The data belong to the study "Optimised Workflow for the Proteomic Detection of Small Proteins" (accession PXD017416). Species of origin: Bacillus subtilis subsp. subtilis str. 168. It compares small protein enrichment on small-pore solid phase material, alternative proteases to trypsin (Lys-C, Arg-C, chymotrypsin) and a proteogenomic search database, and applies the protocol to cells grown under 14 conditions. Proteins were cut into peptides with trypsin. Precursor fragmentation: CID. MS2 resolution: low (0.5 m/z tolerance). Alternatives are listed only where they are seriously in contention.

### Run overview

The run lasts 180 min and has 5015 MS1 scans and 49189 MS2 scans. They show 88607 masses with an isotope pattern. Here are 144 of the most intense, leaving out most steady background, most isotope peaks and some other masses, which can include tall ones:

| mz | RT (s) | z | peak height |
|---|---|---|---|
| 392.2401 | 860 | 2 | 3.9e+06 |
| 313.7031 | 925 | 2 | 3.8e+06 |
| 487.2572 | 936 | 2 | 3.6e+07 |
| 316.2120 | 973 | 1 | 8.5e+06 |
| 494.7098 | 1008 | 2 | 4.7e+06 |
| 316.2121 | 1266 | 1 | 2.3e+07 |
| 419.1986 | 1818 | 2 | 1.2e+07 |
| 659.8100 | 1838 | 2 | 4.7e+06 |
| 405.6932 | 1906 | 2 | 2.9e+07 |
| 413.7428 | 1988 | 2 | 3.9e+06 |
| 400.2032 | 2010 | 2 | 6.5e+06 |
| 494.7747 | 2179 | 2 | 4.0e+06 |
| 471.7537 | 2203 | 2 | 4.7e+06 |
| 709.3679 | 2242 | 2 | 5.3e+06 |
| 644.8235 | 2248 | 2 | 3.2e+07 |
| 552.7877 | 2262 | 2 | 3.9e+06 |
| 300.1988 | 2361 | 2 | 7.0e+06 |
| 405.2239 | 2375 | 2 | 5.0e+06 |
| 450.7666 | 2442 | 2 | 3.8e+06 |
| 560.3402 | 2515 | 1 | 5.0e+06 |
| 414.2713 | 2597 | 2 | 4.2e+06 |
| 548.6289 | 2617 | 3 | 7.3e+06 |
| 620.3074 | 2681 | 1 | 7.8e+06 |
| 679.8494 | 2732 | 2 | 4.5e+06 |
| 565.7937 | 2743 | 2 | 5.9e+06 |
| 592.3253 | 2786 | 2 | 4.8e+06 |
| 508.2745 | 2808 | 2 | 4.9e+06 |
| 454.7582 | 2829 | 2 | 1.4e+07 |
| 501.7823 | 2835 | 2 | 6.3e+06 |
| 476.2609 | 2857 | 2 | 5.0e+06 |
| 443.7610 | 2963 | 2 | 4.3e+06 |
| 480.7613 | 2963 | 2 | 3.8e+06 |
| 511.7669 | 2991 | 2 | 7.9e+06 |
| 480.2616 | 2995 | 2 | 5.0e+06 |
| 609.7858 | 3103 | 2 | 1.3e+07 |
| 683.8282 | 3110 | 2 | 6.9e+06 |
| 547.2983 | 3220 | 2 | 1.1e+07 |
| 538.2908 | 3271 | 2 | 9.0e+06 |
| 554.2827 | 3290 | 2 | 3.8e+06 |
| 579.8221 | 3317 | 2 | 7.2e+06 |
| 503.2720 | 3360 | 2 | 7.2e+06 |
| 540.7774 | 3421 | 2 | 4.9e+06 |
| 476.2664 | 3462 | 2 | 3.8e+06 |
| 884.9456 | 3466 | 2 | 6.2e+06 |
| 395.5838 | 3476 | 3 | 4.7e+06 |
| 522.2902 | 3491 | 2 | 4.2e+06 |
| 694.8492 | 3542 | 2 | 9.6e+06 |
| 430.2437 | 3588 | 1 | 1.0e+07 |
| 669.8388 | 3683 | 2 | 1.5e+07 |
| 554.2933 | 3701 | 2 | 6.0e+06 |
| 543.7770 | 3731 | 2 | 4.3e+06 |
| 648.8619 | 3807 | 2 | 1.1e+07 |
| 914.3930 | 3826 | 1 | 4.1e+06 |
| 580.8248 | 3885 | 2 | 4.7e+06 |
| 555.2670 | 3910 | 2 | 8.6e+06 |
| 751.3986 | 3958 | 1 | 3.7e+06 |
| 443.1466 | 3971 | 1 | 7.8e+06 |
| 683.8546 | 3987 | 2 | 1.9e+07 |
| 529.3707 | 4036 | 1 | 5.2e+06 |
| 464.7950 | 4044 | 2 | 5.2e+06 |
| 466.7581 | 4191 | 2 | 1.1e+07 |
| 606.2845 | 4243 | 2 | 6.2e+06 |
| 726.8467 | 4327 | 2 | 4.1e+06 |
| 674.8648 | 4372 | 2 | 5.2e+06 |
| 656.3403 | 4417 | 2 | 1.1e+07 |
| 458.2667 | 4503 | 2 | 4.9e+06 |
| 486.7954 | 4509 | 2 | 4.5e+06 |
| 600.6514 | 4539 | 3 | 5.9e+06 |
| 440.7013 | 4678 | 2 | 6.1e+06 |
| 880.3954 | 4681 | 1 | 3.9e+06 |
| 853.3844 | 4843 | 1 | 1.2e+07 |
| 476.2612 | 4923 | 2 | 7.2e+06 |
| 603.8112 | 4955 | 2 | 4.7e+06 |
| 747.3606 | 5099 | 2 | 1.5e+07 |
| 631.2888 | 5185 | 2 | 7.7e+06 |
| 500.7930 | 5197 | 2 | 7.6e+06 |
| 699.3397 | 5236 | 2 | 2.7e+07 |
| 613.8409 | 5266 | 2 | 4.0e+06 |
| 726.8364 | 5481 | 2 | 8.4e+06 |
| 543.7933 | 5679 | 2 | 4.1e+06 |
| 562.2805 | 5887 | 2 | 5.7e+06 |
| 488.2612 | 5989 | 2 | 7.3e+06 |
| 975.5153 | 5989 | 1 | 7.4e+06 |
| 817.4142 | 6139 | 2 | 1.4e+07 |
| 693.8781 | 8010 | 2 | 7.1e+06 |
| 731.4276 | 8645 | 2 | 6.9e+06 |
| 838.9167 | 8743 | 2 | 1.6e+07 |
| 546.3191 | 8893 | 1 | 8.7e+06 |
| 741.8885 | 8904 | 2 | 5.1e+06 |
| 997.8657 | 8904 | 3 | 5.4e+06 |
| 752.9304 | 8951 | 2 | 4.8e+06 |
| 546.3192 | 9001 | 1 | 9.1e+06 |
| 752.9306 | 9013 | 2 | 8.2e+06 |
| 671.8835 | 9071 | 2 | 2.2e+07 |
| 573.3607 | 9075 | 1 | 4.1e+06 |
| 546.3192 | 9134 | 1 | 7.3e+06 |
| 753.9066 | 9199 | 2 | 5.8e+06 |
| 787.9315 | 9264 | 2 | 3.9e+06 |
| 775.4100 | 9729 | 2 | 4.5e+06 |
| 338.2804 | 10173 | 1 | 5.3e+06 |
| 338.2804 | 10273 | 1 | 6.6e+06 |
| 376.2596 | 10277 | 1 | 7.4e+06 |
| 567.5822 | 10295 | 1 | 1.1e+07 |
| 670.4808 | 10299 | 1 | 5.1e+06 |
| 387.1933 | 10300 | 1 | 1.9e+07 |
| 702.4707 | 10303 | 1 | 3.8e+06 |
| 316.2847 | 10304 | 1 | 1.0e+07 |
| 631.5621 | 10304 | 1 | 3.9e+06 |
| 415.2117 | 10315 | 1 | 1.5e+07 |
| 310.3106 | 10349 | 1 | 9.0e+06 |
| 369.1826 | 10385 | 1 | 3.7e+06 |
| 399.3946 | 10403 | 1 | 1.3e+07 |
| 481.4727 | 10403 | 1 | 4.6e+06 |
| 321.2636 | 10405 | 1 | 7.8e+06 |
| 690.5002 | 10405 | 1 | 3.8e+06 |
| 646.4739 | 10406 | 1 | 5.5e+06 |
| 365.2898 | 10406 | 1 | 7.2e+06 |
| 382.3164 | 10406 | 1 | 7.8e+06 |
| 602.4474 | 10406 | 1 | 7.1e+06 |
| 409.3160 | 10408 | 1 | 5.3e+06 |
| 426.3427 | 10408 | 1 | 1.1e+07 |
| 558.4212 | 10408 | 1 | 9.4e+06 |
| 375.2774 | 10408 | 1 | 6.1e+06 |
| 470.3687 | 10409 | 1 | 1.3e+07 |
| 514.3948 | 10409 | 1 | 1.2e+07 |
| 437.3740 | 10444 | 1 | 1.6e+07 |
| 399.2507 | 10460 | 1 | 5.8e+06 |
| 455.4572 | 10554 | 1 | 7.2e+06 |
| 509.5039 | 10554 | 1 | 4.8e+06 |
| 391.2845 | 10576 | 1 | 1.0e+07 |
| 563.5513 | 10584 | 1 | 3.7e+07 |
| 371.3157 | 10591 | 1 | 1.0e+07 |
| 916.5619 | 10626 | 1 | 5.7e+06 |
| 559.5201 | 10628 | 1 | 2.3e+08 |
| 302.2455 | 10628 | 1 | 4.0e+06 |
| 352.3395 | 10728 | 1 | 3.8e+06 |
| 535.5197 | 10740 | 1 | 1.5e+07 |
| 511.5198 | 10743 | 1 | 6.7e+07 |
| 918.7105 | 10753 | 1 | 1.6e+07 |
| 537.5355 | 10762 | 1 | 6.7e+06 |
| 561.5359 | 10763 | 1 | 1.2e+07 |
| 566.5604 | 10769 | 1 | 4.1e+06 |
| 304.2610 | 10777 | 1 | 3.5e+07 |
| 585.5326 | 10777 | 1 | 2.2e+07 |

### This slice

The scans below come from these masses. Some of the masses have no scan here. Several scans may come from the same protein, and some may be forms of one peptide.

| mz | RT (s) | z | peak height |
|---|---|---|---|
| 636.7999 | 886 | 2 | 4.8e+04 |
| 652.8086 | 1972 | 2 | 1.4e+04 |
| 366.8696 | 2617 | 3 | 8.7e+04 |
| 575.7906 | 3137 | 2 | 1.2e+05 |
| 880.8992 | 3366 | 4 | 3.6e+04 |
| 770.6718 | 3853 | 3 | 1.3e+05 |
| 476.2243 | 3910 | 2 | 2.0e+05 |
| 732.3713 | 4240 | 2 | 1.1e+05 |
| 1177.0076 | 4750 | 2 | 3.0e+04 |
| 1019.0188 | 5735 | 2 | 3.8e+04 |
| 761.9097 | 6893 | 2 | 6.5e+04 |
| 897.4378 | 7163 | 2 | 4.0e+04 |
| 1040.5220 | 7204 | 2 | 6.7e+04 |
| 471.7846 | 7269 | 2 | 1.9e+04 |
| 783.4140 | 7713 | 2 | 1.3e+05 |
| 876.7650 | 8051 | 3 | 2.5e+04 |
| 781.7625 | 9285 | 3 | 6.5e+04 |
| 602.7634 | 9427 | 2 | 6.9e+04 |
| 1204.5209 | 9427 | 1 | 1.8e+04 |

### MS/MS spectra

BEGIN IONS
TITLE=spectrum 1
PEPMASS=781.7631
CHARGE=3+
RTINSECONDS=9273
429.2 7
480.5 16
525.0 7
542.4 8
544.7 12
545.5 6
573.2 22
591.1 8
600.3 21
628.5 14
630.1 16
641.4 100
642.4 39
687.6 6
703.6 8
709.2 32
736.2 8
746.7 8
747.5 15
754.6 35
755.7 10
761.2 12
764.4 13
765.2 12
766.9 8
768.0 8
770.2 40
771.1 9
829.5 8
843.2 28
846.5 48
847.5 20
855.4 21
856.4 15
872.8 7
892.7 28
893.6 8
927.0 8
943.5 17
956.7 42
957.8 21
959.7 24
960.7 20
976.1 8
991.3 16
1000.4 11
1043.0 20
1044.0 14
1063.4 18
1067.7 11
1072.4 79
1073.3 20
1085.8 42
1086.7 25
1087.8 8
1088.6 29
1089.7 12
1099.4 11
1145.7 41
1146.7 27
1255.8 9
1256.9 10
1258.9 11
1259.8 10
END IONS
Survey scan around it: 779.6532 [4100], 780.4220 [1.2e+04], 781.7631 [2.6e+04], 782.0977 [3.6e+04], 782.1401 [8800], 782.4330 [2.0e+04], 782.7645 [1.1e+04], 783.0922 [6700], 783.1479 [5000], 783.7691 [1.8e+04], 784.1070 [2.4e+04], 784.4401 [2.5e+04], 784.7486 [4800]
Possible peptides:
  [+43.0058]-RALSEFVIEGIETTIPFHLK, possible
Protein: Biotin carboxylase 1 (accC1, P49787), if the peptide is right
Peak annotations:
- b8^2, 480.5
- b5 or y10^2, 600.3
- y11^2, 628.5
- b11^2, 630.1
- y5, 641.4
- y5 13C, 642.4
- b13-H2O^2, 736.2
- b6, 747.5
- y6, 754.6
- y6 13C, 755.7
- b7-NH3, 829.5
- b15-H2O^2, 843.2
- b7, 846.5
- b7 13C, 847.5
- y15^2, 872.8
- y8, 956.7
- y8 13C, 957.8
- b8, 959.7
- b18^2, 1043.0
- y9-H2O, 1067.7
- y9, 1085.8
- y9 13C, 1086.7
- b9, 1088.6
- b9 13C, 1089.7
- b19^2, 1099.4
- b10, 1145.7
- b10 13C, 1146.7
- y11, 1255.8
- b11, 1258.9
- b11 13C, 1259.8

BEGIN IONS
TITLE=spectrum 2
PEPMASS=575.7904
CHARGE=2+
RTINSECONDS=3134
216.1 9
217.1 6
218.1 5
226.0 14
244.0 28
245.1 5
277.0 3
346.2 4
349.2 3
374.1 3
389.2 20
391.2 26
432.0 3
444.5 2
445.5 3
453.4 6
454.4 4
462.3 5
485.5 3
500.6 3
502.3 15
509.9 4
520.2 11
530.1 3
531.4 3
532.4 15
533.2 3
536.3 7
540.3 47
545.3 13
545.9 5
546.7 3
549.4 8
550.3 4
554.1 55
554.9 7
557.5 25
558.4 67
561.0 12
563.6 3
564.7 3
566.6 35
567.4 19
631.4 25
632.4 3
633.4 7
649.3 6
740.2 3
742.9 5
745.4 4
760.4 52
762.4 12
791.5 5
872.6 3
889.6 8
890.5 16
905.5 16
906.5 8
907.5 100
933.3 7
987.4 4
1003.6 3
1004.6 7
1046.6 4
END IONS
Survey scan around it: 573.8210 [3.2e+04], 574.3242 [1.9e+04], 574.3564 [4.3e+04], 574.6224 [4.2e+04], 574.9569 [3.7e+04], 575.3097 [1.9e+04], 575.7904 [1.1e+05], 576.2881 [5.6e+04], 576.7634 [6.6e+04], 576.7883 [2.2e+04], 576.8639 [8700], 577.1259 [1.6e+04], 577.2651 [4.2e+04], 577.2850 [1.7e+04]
Possible peptides:
  NEFEEIK[+43.0058]AK, probable
Protein: Chaperone protein DnaK (dnaK, P17820)
Peak annotations:
- a2, 216.1
- y2, 218.1
- b2-H2O, 226.0
- b2, 244.0
- b3-NH3, 374.1
- y3, 389.2
- b3, 391.2
- y4, 502.3
- b4, 520.2
- prec-H2O^2, 566.6
- y5, 631.4
- y5 13C, 632.4
- b5, 649.3
- b6-NH3, 745.4
- y6, 760.4
- b6, 762.4
- y7-H2O, 889.6
- y7-NH3, 890.5
- a7, 905.5
- y7, 907.5
- b7, 933.3
- b8-NH3, 987.4
- b8, 1004.6

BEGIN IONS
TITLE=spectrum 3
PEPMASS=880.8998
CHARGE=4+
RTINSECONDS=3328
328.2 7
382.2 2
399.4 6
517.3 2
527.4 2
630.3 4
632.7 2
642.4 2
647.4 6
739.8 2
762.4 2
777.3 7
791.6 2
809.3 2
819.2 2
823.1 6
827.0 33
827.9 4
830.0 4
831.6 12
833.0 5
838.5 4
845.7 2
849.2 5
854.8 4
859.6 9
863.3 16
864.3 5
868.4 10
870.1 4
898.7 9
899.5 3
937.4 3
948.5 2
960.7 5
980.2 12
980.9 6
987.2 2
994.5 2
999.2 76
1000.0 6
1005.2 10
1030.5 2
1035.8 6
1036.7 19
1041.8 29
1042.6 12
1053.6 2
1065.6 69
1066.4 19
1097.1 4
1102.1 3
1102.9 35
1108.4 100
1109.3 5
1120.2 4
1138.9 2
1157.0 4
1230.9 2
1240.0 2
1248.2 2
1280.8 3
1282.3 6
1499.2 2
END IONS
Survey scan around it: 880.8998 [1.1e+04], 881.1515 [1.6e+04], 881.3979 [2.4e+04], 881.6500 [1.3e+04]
Possible peptides:
  AQQAQGGANAEGKADDNVVDAEYEEVNDDQNKK, probable
Protein: Chaperone protein DnaK (dnaK, P17820)
Peak annotations:
- b3, 328.2
- b4, 399.4
- b5, 527.4
- y13^2, 791.6
- b9-NH3, 809.3
- b18^2, 863.3
- y15^2, 898.7
- y27^3, 980.2
- y28^3, 999.2
- y17^2, 1005.2
- y29^3, 1041.8
- y18-H2O^2, 1053.6
- y30^3 or b12-H2O, 1065.6
- y19^2, 1120.2
- y22^2, 1248.2

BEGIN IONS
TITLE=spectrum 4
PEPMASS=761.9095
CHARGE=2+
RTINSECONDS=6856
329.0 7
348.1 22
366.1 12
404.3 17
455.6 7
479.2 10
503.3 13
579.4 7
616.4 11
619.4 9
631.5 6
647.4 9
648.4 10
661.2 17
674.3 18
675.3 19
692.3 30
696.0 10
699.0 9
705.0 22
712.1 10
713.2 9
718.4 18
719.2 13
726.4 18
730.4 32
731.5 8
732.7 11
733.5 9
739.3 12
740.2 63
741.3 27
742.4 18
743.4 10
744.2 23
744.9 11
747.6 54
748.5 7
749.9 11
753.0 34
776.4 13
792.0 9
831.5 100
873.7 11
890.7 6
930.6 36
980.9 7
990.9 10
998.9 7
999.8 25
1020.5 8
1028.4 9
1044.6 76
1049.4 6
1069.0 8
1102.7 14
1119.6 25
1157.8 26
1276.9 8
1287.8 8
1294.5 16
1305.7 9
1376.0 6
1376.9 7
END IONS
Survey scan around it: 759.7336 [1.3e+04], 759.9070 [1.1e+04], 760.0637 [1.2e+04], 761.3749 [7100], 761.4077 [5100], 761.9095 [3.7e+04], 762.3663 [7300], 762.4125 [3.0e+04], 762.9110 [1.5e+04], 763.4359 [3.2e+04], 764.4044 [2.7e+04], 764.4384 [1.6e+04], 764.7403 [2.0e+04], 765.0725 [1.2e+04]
Possible peptides:
  DSYLNVTNIVSVAK, confident
Protein: Biotin carboxylase 1 (accC1, P49787)
Peak annotations:
- b3-H2O, 348.1
- b3, 366.1
- y4, 404.3
- b4, 479.2
- y5, 503.3
- y11^2, 579.4
- y6, 616.4
- y12^2, 661.2
- b6-H2O, 674.3
- b6-NH3, 675.3
- b6, 692.3
- y7, 730.4
- y7 13C, 731.5
- prec-H2O^2, 753.0
- b7-NH3, 776.4
- y8, 831.5
- y9, 930.6
- b9, 1020.5
- y10, 1044.6
- b10, 1119.6
- y11, 1157.8
- b12, 1305.7
- b13, 1376.9

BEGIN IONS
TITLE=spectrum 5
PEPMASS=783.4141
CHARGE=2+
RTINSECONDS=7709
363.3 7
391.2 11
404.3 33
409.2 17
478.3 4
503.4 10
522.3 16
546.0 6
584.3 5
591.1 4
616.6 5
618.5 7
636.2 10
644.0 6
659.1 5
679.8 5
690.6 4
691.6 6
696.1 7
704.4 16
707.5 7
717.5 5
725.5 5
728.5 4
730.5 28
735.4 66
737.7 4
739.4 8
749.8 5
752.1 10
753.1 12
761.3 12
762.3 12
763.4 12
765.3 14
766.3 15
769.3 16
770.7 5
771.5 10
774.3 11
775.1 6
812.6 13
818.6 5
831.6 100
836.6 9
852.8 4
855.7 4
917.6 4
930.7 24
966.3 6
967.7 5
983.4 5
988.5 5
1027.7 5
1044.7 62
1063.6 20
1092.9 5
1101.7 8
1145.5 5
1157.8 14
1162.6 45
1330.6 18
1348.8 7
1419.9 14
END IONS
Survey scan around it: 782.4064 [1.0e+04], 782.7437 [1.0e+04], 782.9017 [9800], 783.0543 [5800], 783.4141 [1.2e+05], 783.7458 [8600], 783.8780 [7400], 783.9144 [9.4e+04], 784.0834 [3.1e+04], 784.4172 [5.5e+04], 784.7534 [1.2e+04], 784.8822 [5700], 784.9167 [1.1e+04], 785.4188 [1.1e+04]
Compared with scan 4, the neutral mass is about 43.01 Da heavier. Recurring here: scan 4's y4, y5, y6, y7, y8, y9, y10 and y11. Moved by the same mass: scan 4's b3 to 409.2, b4 to 522.3, b6 to 735.4, b9 to 1063.6, b10 to 1162.6.
Possible peptides:
  [+43.0058]-DSYLNVTNIVSVAK, probable
Protein: Biotin carboxylase 1 (accC1, P49787)
Peak annotations:
- b3-H2O, 391.2
- y4, 404.3
- b3, 409.2
- y5, 503.4
- b4, 522.3
- y6, 616.6
- b5, 636.2
- y13^2, 704.4
- a6, 707.5
- b6-H2O, 717.5
- y7, 730.5
- b6, 735.4
- prec-H2O^2, 774.3
- y8, 831.6
- y9, 930.7
- y10-NH3, 1027.7
- y10, 1044.7
- b9, 1063.6
- b10-NH3, 1145.5
- y11, 1157.8
- b10, 1162.6
- b12-H2O, 1330.6
- b12, 1348.8
- b13, 1419.9

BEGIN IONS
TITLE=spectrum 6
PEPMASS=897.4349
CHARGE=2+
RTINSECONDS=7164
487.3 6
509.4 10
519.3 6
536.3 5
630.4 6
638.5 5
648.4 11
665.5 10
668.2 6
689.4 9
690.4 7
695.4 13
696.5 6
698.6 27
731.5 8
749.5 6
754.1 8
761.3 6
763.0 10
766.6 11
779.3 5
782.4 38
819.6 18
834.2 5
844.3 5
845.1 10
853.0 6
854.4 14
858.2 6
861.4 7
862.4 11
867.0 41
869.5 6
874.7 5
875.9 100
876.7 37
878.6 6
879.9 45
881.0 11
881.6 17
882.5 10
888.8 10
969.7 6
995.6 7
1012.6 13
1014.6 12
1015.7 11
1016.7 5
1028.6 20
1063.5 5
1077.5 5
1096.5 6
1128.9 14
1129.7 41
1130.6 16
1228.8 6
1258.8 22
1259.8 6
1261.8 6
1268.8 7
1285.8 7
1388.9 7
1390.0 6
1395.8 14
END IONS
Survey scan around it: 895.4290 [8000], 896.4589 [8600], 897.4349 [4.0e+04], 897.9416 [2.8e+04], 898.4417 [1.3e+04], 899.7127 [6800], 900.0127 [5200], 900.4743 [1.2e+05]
Possible peptides:
  [+43.0058]-LLEHETFVSGEFNTK, probable
Protein: Biotin carboxylase 1 (accC1, P49787)
Peak annotations:
- y4, 509.4
- b4-NH3, 519.3
- b4, 536.3
- y5, 638.5
- b5-NH3, 648.4
- b5, 665.5
- y12-H2O^2, 689.4
- y6, 695.4
- y6 13C, 696.5
- y12^2, 698.6
- y13^2, 763.0
- b6, 766.6
- y7, 782.4
- y14^2, 819.6
- y8, 881.6
- y8 13C, 882.5
- prec-H2O^2, 888.8
- b8, 1012.6
- y9, 1028.6
- y10, 1129.7
- y10 13C, 1130.6
- y11, 1258.8
- y11 13C, 1259.8
- b11, 1285.8
- y12, 1395.8

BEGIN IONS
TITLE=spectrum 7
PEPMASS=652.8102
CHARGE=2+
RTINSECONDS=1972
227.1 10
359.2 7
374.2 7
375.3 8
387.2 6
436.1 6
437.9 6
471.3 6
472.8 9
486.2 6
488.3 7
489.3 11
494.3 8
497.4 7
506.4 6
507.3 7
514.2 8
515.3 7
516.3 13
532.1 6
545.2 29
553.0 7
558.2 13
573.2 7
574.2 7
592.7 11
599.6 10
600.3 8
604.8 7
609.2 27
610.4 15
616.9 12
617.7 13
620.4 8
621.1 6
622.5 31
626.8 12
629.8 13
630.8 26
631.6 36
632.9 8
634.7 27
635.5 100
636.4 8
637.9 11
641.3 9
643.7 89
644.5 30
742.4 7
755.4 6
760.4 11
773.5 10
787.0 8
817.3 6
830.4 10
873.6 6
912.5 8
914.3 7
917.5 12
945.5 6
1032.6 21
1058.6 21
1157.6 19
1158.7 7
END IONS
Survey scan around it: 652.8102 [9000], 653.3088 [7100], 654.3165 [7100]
Possible peptides:
  NGTDSGDIGLNNK, confident
Protein: Maltodextrin-binding protein MdxE (mdxE, O06989)
Peak annotations:
- y3, 375.3
- y7^2, 387.2
- y4-NH3, 471.3
- y4, 488.3
- b6-H2O, 514.2
- b6, 532.1
- y5, 545.2
- prec-H2O^2, 643.7
- b8-H2O, 742.4
- y7-H2O, 755.4
- b8, 760.4
- y7, 773.5
- b9, 817.3
- y8, 830.4
- b10-H2O, 912.5
- y9, 917.5
- y10, 1032.6

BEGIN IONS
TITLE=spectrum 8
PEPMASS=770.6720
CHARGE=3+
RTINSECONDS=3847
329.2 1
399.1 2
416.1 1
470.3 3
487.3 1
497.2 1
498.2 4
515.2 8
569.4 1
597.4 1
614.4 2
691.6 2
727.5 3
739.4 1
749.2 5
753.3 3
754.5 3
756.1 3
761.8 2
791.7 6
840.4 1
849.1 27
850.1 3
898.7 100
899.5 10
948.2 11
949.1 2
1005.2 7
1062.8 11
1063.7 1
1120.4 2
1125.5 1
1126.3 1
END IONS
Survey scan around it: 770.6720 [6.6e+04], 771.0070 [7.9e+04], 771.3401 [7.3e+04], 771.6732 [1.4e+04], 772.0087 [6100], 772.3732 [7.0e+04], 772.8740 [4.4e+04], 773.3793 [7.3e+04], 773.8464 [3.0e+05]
Relative to scan 3, the neutral mass is about 1210.58 Da lighter. The peaks in common include scan 3's y13^2, y15^2 and y17^2.
Possible peptides:
  ADDNVVDAEYEEVNDDQNKK, probable
Protein: Chaperone protein DnaK (dnaK, P17820)
Peak annotations:
- b4-NH3, 399.1
- b5-NH3, 498.2
- b5, 515.2
- y12^2, 756.1
- y13^2, 791.7
- y14^2, 849.1
- y15^2, 898.7
- y16^2, 948.2
- y17^2, 1005.2
- y18^2, 1062.8

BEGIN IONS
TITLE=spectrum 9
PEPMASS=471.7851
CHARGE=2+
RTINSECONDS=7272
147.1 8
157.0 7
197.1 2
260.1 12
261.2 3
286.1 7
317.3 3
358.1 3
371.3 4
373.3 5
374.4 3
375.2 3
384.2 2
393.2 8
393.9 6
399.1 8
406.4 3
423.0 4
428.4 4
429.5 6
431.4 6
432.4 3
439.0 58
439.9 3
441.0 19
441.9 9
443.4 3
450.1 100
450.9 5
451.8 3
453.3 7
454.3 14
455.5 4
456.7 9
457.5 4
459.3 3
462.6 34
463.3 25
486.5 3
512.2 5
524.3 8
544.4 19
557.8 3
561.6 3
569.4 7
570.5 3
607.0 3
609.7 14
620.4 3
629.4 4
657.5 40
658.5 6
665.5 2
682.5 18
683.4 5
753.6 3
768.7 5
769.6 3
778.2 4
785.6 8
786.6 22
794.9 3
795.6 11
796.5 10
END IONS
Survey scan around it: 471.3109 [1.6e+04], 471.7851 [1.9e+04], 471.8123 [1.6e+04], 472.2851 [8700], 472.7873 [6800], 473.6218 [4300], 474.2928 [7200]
Possible peptides:
  [+43.0058]-LEIINGLK, probable
Protein: UDP-N-acetylmuramoyl-tripeptide--D-alanyl-D-alanine ligase (murF, P96613)
Peak annotations:
- y1, 147.1
- b1, 157.0
- y2, 260.1
- b2, 286.1
- y3, 317.3
- a3, 371.3
- b3, 399.1
- prec-H2O^2, 462.6
- b4, 512.2
- y5, 544.4
- y6, 657.5
- y6 13C, 658.5
- y7, 786.6

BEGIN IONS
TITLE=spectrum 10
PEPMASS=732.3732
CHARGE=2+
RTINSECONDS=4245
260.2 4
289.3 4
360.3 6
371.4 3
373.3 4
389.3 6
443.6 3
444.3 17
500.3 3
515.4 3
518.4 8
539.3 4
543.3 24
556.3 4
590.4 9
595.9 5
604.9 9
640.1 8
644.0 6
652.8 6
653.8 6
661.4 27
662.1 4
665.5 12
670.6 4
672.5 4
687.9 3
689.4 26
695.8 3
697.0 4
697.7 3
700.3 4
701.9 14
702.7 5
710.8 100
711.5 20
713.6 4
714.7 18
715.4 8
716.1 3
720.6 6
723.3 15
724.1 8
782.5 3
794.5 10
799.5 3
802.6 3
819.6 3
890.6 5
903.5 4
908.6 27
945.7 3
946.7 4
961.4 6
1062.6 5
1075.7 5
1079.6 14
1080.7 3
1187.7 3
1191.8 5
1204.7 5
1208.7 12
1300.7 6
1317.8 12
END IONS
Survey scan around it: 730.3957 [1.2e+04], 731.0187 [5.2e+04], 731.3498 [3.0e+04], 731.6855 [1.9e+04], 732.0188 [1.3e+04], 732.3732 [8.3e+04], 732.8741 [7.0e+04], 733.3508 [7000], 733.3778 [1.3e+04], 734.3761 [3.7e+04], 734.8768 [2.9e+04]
Possible peptides:
  AAIEK[+43.0058]NEFEEIK, probable
Protein: Chaperone protein DnaK (dnaK, P17820)
Peak annotations:
- y2, 260.2
- y3-H2O, 371.4
- y3, 389.3
- y4-H2O, 500.3
- y4, 518.4
- b5-NH3, 539.3
- b5, 556.3
- y9^2, 604.9
- y10^2, 661.4
- y5, 665.5
- b6, 670.6
- y11^2, 697.0
- prec-H2O^2, 723.3
- b7-NH3, 782.5
- y6, 794.5
- b7, 799.5
- y7-H2O, 890.6
- y7, 908.6
- y8-NH3, 1062.6
- b9, 1075.7
- y8, 1079.6
- y8 13C, 1080.7
- b10-NH3, 1187.7
- b10, 1204.7
- y9, 1208.7
- b11-NH3, 1300.7
- b11, 1317.8

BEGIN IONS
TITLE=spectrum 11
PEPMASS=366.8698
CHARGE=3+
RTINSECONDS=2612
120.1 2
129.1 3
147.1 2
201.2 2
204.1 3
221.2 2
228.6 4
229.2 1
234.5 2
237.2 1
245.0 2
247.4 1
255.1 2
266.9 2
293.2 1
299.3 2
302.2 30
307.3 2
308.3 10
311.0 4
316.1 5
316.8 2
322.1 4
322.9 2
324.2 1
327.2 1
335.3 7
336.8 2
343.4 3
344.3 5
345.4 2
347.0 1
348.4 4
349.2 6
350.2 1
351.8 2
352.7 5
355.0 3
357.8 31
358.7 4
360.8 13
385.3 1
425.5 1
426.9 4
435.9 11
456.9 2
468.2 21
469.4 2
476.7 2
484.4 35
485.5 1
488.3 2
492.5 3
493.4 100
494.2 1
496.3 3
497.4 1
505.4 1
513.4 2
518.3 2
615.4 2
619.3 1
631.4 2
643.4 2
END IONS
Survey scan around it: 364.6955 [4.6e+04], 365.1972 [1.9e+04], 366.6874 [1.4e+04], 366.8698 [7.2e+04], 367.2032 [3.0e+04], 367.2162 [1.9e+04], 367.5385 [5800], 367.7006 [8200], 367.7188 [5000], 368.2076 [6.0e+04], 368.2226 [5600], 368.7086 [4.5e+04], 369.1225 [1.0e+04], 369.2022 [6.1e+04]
Possible peptides:
  IDRVFTYGK, confident
Protein: UDP-N-acetylmuramoyl-tripeptide--D-alanyl-D-alanine ligase (murF, P96613)
Peak annotations:
- y1-H2O, 129.1
- y2, 204.1
- y5^2, 308.3
- y6^2, 357.8
- prec-H2O^3, 360.8
- y7^2, 435.9
- y4, 468.2
- y4 13C, 469.4
- b8^2, 476.7
- b4, 484.4
- b4 13C, 485.5
- y8^2, 493.4
- y5, 615.4

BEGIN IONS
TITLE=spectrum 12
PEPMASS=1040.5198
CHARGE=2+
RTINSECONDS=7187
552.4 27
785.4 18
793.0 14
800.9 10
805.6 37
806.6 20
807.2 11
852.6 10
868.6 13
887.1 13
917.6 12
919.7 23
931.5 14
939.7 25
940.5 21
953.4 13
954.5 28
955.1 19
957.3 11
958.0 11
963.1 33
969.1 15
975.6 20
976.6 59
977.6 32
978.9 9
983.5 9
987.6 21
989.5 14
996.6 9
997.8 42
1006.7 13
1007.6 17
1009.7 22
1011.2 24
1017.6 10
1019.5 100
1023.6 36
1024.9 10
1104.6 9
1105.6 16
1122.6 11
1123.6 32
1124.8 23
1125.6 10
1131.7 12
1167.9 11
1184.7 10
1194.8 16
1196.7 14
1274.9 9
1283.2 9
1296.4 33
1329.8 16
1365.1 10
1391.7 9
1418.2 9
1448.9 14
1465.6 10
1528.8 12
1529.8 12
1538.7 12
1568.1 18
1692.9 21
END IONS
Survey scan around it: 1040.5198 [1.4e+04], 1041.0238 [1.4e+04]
Possible peptides:
  [+43.0058]-ITQQEAATAFGNPGVYIEK, unlikely
Protein: Biotin carboxylase 1 (accC1, P49787), if the peptide is right
Peak annotations:
- y4, 552.4
- b7, 785.4
- y7, 805.6
- y7 13C, 806.6
- b8-H2O, 868.6
- y8, 919.7
- y9, 976.6
- y9 13C, 977.6
- b10, 1104.6
- y10, 1123.6
- y10 13C, 1124.8
- y11, 1194.8
- b15, 1528.8
- b15 13C, 1529.8

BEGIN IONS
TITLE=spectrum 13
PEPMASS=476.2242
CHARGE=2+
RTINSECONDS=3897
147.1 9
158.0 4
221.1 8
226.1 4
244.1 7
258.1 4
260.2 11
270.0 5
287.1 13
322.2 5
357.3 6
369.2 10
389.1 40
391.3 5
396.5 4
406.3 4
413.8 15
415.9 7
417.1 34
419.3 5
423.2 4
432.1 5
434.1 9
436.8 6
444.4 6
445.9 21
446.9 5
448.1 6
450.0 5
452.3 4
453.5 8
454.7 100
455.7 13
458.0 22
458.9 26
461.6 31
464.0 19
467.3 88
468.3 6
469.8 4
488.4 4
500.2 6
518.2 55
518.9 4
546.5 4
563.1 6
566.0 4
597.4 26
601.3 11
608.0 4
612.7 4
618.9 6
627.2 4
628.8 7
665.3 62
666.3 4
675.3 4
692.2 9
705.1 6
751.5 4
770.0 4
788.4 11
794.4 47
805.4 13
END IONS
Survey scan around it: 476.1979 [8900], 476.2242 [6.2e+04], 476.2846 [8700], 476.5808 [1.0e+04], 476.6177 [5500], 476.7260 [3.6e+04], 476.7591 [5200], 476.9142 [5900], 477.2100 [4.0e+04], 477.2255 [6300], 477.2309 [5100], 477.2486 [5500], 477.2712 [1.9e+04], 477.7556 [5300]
Against scan 10, the neutral mass is about 512.30 Da lighter. Shared peaks include scan 10's y2, y3, y4, y5 and y6. Shifted by that mass: scan 10's b6 to 158.0 (b1 here), b7 to 287.1 (b2 here), b9 to 563.1 (b4 here), b10 to 692.2 (b5 here), b11 to 805.4 (b6 here).
Possible peptides:
  [+43.0058]-NEFEEIK, likely
Protein: Chaperone protein DnaK (dnaK, P17820), if the peptide is right
Peak annotations:
- y1, 147.1
- b1, 158.0
- y2, 260.2
- b2-NH3, 270.0
- b2, 287.1
- y3, 389.1
- b3-NH3, 417.1
- b3, 434.1
- prec-H2O^2, 467.3
- y4-H2O, 500.2
- y4, 518.2
- b4, 563.1
- y5, 665.3
- y5 13C, 666.3
- b5-NH3, 675.3
- b5, 692.2
- b6-NH3, 788.4
- y6, 794.4
- b6, 805.4

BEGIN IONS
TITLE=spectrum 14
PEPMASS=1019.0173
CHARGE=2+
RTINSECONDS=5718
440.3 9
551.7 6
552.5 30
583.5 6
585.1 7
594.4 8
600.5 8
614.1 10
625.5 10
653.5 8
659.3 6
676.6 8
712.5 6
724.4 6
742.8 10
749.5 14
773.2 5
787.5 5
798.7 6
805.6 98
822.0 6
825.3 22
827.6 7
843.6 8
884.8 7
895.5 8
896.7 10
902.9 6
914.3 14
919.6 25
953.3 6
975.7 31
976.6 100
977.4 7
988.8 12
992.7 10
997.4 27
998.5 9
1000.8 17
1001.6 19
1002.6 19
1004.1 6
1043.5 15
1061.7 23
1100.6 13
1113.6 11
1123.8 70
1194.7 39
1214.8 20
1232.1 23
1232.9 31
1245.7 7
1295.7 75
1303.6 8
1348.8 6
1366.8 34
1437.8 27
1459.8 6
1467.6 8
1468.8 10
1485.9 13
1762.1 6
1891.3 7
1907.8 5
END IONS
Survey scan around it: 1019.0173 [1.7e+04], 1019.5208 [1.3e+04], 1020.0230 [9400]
Possible peptides:
  ITQQEAATAFGNPGVYIEK, confident
Protein: Biotin carboxylase 1 (accC1, P49787)
Peak annotations:
- y4, 552.5
- b5-NH3, 583.5
- b5, 600.5
- b6-H2O, 653.5
- b7-H2O, 724.4
- y7-H2O, 787.5
- y7, 805.6
- b8, 843.6
- y8, 919.6
- y9, 976.6
- b10, 1061.7
- b11-H2O, 1100.6
- y10, 1123.8
- y11, 1194.7
- b12-H2O, 1214.8
- b12, 1232.9
- y12, 1295.7
- y13-H2O, 1348.8
- y13, 1366.8
- y14, 1437.8
- b15-NH3, 1468.8
- b15, 1485.9
- b17, 1762.1

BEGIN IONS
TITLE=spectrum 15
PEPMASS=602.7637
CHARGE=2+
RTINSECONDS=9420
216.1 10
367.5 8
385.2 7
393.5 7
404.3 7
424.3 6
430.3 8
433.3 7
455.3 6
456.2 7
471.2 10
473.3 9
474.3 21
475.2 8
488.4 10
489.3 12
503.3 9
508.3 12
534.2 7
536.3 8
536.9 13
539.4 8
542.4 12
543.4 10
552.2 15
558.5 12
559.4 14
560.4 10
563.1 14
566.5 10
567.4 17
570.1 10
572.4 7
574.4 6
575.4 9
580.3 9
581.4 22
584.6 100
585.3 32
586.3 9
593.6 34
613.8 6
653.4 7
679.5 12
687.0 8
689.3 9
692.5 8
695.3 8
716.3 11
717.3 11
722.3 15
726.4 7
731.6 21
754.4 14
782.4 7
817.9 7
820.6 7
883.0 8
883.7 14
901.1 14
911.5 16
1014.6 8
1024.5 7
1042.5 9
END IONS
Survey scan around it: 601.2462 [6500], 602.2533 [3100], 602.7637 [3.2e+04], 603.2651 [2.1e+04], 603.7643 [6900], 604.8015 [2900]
Possible peptides:
  [+43.0058]-FLETYDVMGS, probable
Protein: Biotin carboxylase 1 (accC1, P49787)
Peak annotations:
- y4, 393.5
- b3, 433.3
- y5, 508.3
- b4, 534.2
- prec-H2O^2, 593.6
- y6-H2O, 653.4
- b5-H2O, 679.5
- y7-H2O, 754.4
- b7, 911.5
- y9, 1014.6
- b8-H2O, 1024.5
- b8, 1042.5

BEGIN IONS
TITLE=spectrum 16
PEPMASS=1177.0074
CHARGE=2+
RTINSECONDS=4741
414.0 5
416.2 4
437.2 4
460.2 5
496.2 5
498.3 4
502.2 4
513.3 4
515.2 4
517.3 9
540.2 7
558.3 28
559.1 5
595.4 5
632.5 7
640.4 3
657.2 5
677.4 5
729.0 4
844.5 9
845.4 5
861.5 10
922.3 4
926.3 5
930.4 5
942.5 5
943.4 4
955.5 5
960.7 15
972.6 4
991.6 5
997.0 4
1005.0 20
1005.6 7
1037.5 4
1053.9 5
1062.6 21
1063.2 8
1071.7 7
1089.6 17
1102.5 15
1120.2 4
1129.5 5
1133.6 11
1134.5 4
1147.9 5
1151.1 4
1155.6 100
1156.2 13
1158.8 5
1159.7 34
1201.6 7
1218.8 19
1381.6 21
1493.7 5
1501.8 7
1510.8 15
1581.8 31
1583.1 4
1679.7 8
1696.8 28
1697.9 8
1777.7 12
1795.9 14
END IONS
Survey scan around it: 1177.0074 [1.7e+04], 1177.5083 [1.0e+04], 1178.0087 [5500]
Relative to scan 8, this peptide measures about 43.01 Da heavier. The peaks in common include scan 8's y17^2 and y18^2. Moved by the same mass: that scan's b5 to 558.3.
Possible peptides:
  [+43.0058]-ADDNVVDAEYEEVNDDQNKK, likely
Protein: Chaperone protein DnaK (dnaK, P17820), if the peptide is right
Peak annotations:
- y4, 517.3
- b5-H2O, 540.2
- b5, 558.3
- y5, 632.5
- b6-NH3, 640.4
- y7-NH3, 844.5
- y7-NH3 13C, 845.4
- y7, 861.5
- y8-H2O, 942.5
- b9-NH3, 955.5
- y8, 960.7
- b9, 972.6
- y17^2, 1005.0
- y18^2, 1062.6
- y9, 1089.6
- y19^2, 1120.2
- y10-NH3, 1201.6
- y10, 1218.8
- y11, 1381.6
- y12-NH3, 1493.7
- y12, 1510.8
- y13, 1581.8
- y14-NH3, 1679.7
- y14, 1696.8
- y14 13C, 1697.9
- y15, 1795.9

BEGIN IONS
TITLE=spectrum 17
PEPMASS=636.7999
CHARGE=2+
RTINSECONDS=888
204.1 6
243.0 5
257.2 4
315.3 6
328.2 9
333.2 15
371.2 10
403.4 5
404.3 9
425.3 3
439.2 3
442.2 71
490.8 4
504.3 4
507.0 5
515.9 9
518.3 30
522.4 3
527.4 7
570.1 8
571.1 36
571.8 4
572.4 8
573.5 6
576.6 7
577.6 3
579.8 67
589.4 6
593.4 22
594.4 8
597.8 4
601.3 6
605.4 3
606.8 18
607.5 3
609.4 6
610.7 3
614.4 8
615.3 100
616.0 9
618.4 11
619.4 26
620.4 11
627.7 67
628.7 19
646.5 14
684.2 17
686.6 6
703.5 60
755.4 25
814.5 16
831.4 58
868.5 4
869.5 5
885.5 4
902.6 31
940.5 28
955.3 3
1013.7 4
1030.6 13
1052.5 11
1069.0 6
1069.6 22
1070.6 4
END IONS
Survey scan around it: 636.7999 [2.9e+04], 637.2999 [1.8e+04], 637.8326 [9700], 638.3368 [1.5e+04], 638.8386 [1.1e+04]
Possible peptides:
  [+43.0058]-AQQAQGGANAEGK, probable
Protein: Chaperone protein DnaK (dnaK, P17820)
Peak annotations:
- y2, 204.1
- b2, 243.0
- y3, 333.2
- b3, 371.2
- y4, 404.3
- b4-NH3, 425.3
- b4, 442.2
- y11^2, 515.9
- y5, 518.3
- y12^2, 579.8
- y6, 589.4
- b6-H2O, 609.4
- prec-H2O^2, 627.7
- y7, 646.5
- b7, 684.2
- y8, 703.5
- b8, 755.4
- y9-NH3, 814.5
- y9, 831.4
- b9, 869.5
- y10-NH3, 885.5
- y10, 902.6
- b10, 940.5
- y11, 1030.6
- b11-NH3, 1052.5
- b11, 1069.6
- b11 13C, 1070.6

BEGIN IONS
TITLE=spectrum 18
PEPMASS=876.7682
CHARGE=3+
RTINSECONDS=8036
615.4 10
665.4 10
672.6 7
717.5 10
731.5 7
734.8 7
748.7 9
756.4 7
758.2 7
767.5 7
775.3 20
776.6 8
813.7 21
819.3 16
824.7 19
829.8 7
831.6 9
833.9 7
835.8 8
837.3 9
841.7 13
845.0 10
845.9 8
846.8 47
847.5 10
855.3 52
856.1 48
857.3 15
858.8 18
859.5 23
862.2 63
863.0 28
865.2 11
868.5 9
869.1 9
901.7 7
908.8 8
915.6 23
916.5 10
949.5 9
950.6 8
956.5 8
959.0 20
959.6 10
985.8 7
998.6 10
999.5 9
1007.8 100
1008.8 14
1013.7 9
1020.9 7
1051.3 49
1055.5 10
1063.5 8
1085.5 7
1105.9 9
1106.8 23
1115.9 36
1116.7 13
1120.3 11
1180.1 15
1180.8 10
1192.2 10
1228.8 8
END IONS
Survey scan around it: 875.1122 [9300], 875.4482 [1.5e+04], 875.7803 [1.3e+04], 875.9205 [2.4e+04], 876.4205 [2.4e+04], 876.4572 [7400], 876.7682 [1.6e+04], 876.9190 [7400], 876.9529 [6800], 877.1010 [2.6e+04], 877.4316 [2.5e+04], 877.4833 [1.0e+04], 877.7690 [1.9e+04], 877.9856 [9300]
Possible peptides:
  [+43.0058]-LLEESPSPALDSEIREQMGDAAVK, possible
Protein: Biotin carboxylase 1 (accC1, P49787), if the peptide is right
Peak annotations:
- b5, 615.4
- y13^2, 717.5
- y8, 819.3
- y15^2, 831.6
- y17^2, 915.6
- b9-H2O, 949.5
- y18^2, 959.0
- y19^2, 1007.8
- y20^2, 1051.3
- y21^2, 1115.9
- y22^2, 1180.1
- b22^2, 1192.2

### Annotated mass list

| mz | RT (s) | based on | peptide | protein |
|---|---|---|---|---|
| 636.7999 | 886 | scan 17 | [+43.0058]-AQQAQGGANAEGK | dnaK |
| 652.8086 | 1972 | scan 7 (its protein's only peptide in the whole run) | NGTDSGDIGLNNK | mdxE (rests on one peptide) |
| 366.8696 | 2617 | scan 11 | IDRVFTYGK | murF |
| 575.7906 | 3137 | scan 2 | NEFEEIK[+43.0058]AK | dnaK |
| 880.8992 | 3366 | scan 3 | AQQAQGGANAEGKADDNVVDAEYEEVNDDQNKK | dnaK |
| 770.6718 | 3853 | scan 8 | ADDNVVDAEYEEVNDDQNKK | dnaK |
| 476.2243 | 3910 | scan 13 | [+43.0058]-NEFEEIK (uncertain) | dnaK, if the peptide is right |
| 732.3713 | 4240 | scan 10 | AAIEK[+43.0058]NEFEEIK | dnaK |
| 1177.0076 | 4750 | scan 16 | [+43.0058]-ADDNVVDAEYEEVNDDQNKK (uncertain) | dnaK, if the peptide is right |
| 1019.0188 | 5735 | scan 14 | ITQQEAATAFGNPGVYIEK | accC1 |
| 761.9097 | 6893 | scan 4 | DSYLNVTNIVSVAK | accC1 |
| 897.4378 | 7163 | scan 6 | [+43.0058]-LLEHETFVSGEFNTK | accC1 |
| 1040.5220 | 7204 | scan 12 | [+43.0058]-ITQQEAATAFGNPGVYIEK (only a guess) | accC1, if the peptide is right |
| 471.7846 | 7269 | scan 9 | [+43.0058]-LEIINGLK | murF |
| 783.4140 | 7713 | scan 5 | [+43.0058]-DSYLNVTNIVSVAK | accC1 |
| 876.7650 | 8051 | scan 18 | [+43.0058]-LLEESPSPALDSEIREQMGDAAVK (uncertain) | accC1, if the peptide is right |
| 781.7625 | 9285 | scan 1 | [+43.0058]-RALSEFVIEGIETTIPFHLK (uncertain) | accC1, if the peptide is right |
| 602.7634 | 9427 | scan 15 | [+43.0058]-FLETYDVMGS | accC1 |
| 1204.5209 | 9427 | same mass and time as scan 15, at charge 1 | [+43.0058]-FLETYDVMGS | accC1 |

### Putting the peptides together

- Scans 2, 3, 8, 10 and 17: 5 peptides of Chaperone protein DnaK (dnaK, P17820). These scans cover residues 544-557 and 579-611 of its 611 residues. Scans 13 and 16 may belong here too.
- Scans 4, 5, 6, 14 and 15: 4 peptides of Biotin carboxylase 1 (accC1, P49787). These scans cover residues 58-71, 183-201 and 426-450 of its 450 residues. Scans 1, 12 and 18 may belong here too.
- Scans 9 and 11: 2 peptides of UDP-N-acetylmuramoyl-tripeptide--D-alanyl-D-alanine ligase (murF, P96613). These scans cover residues 209-216 and 385-393 of its 457 residues.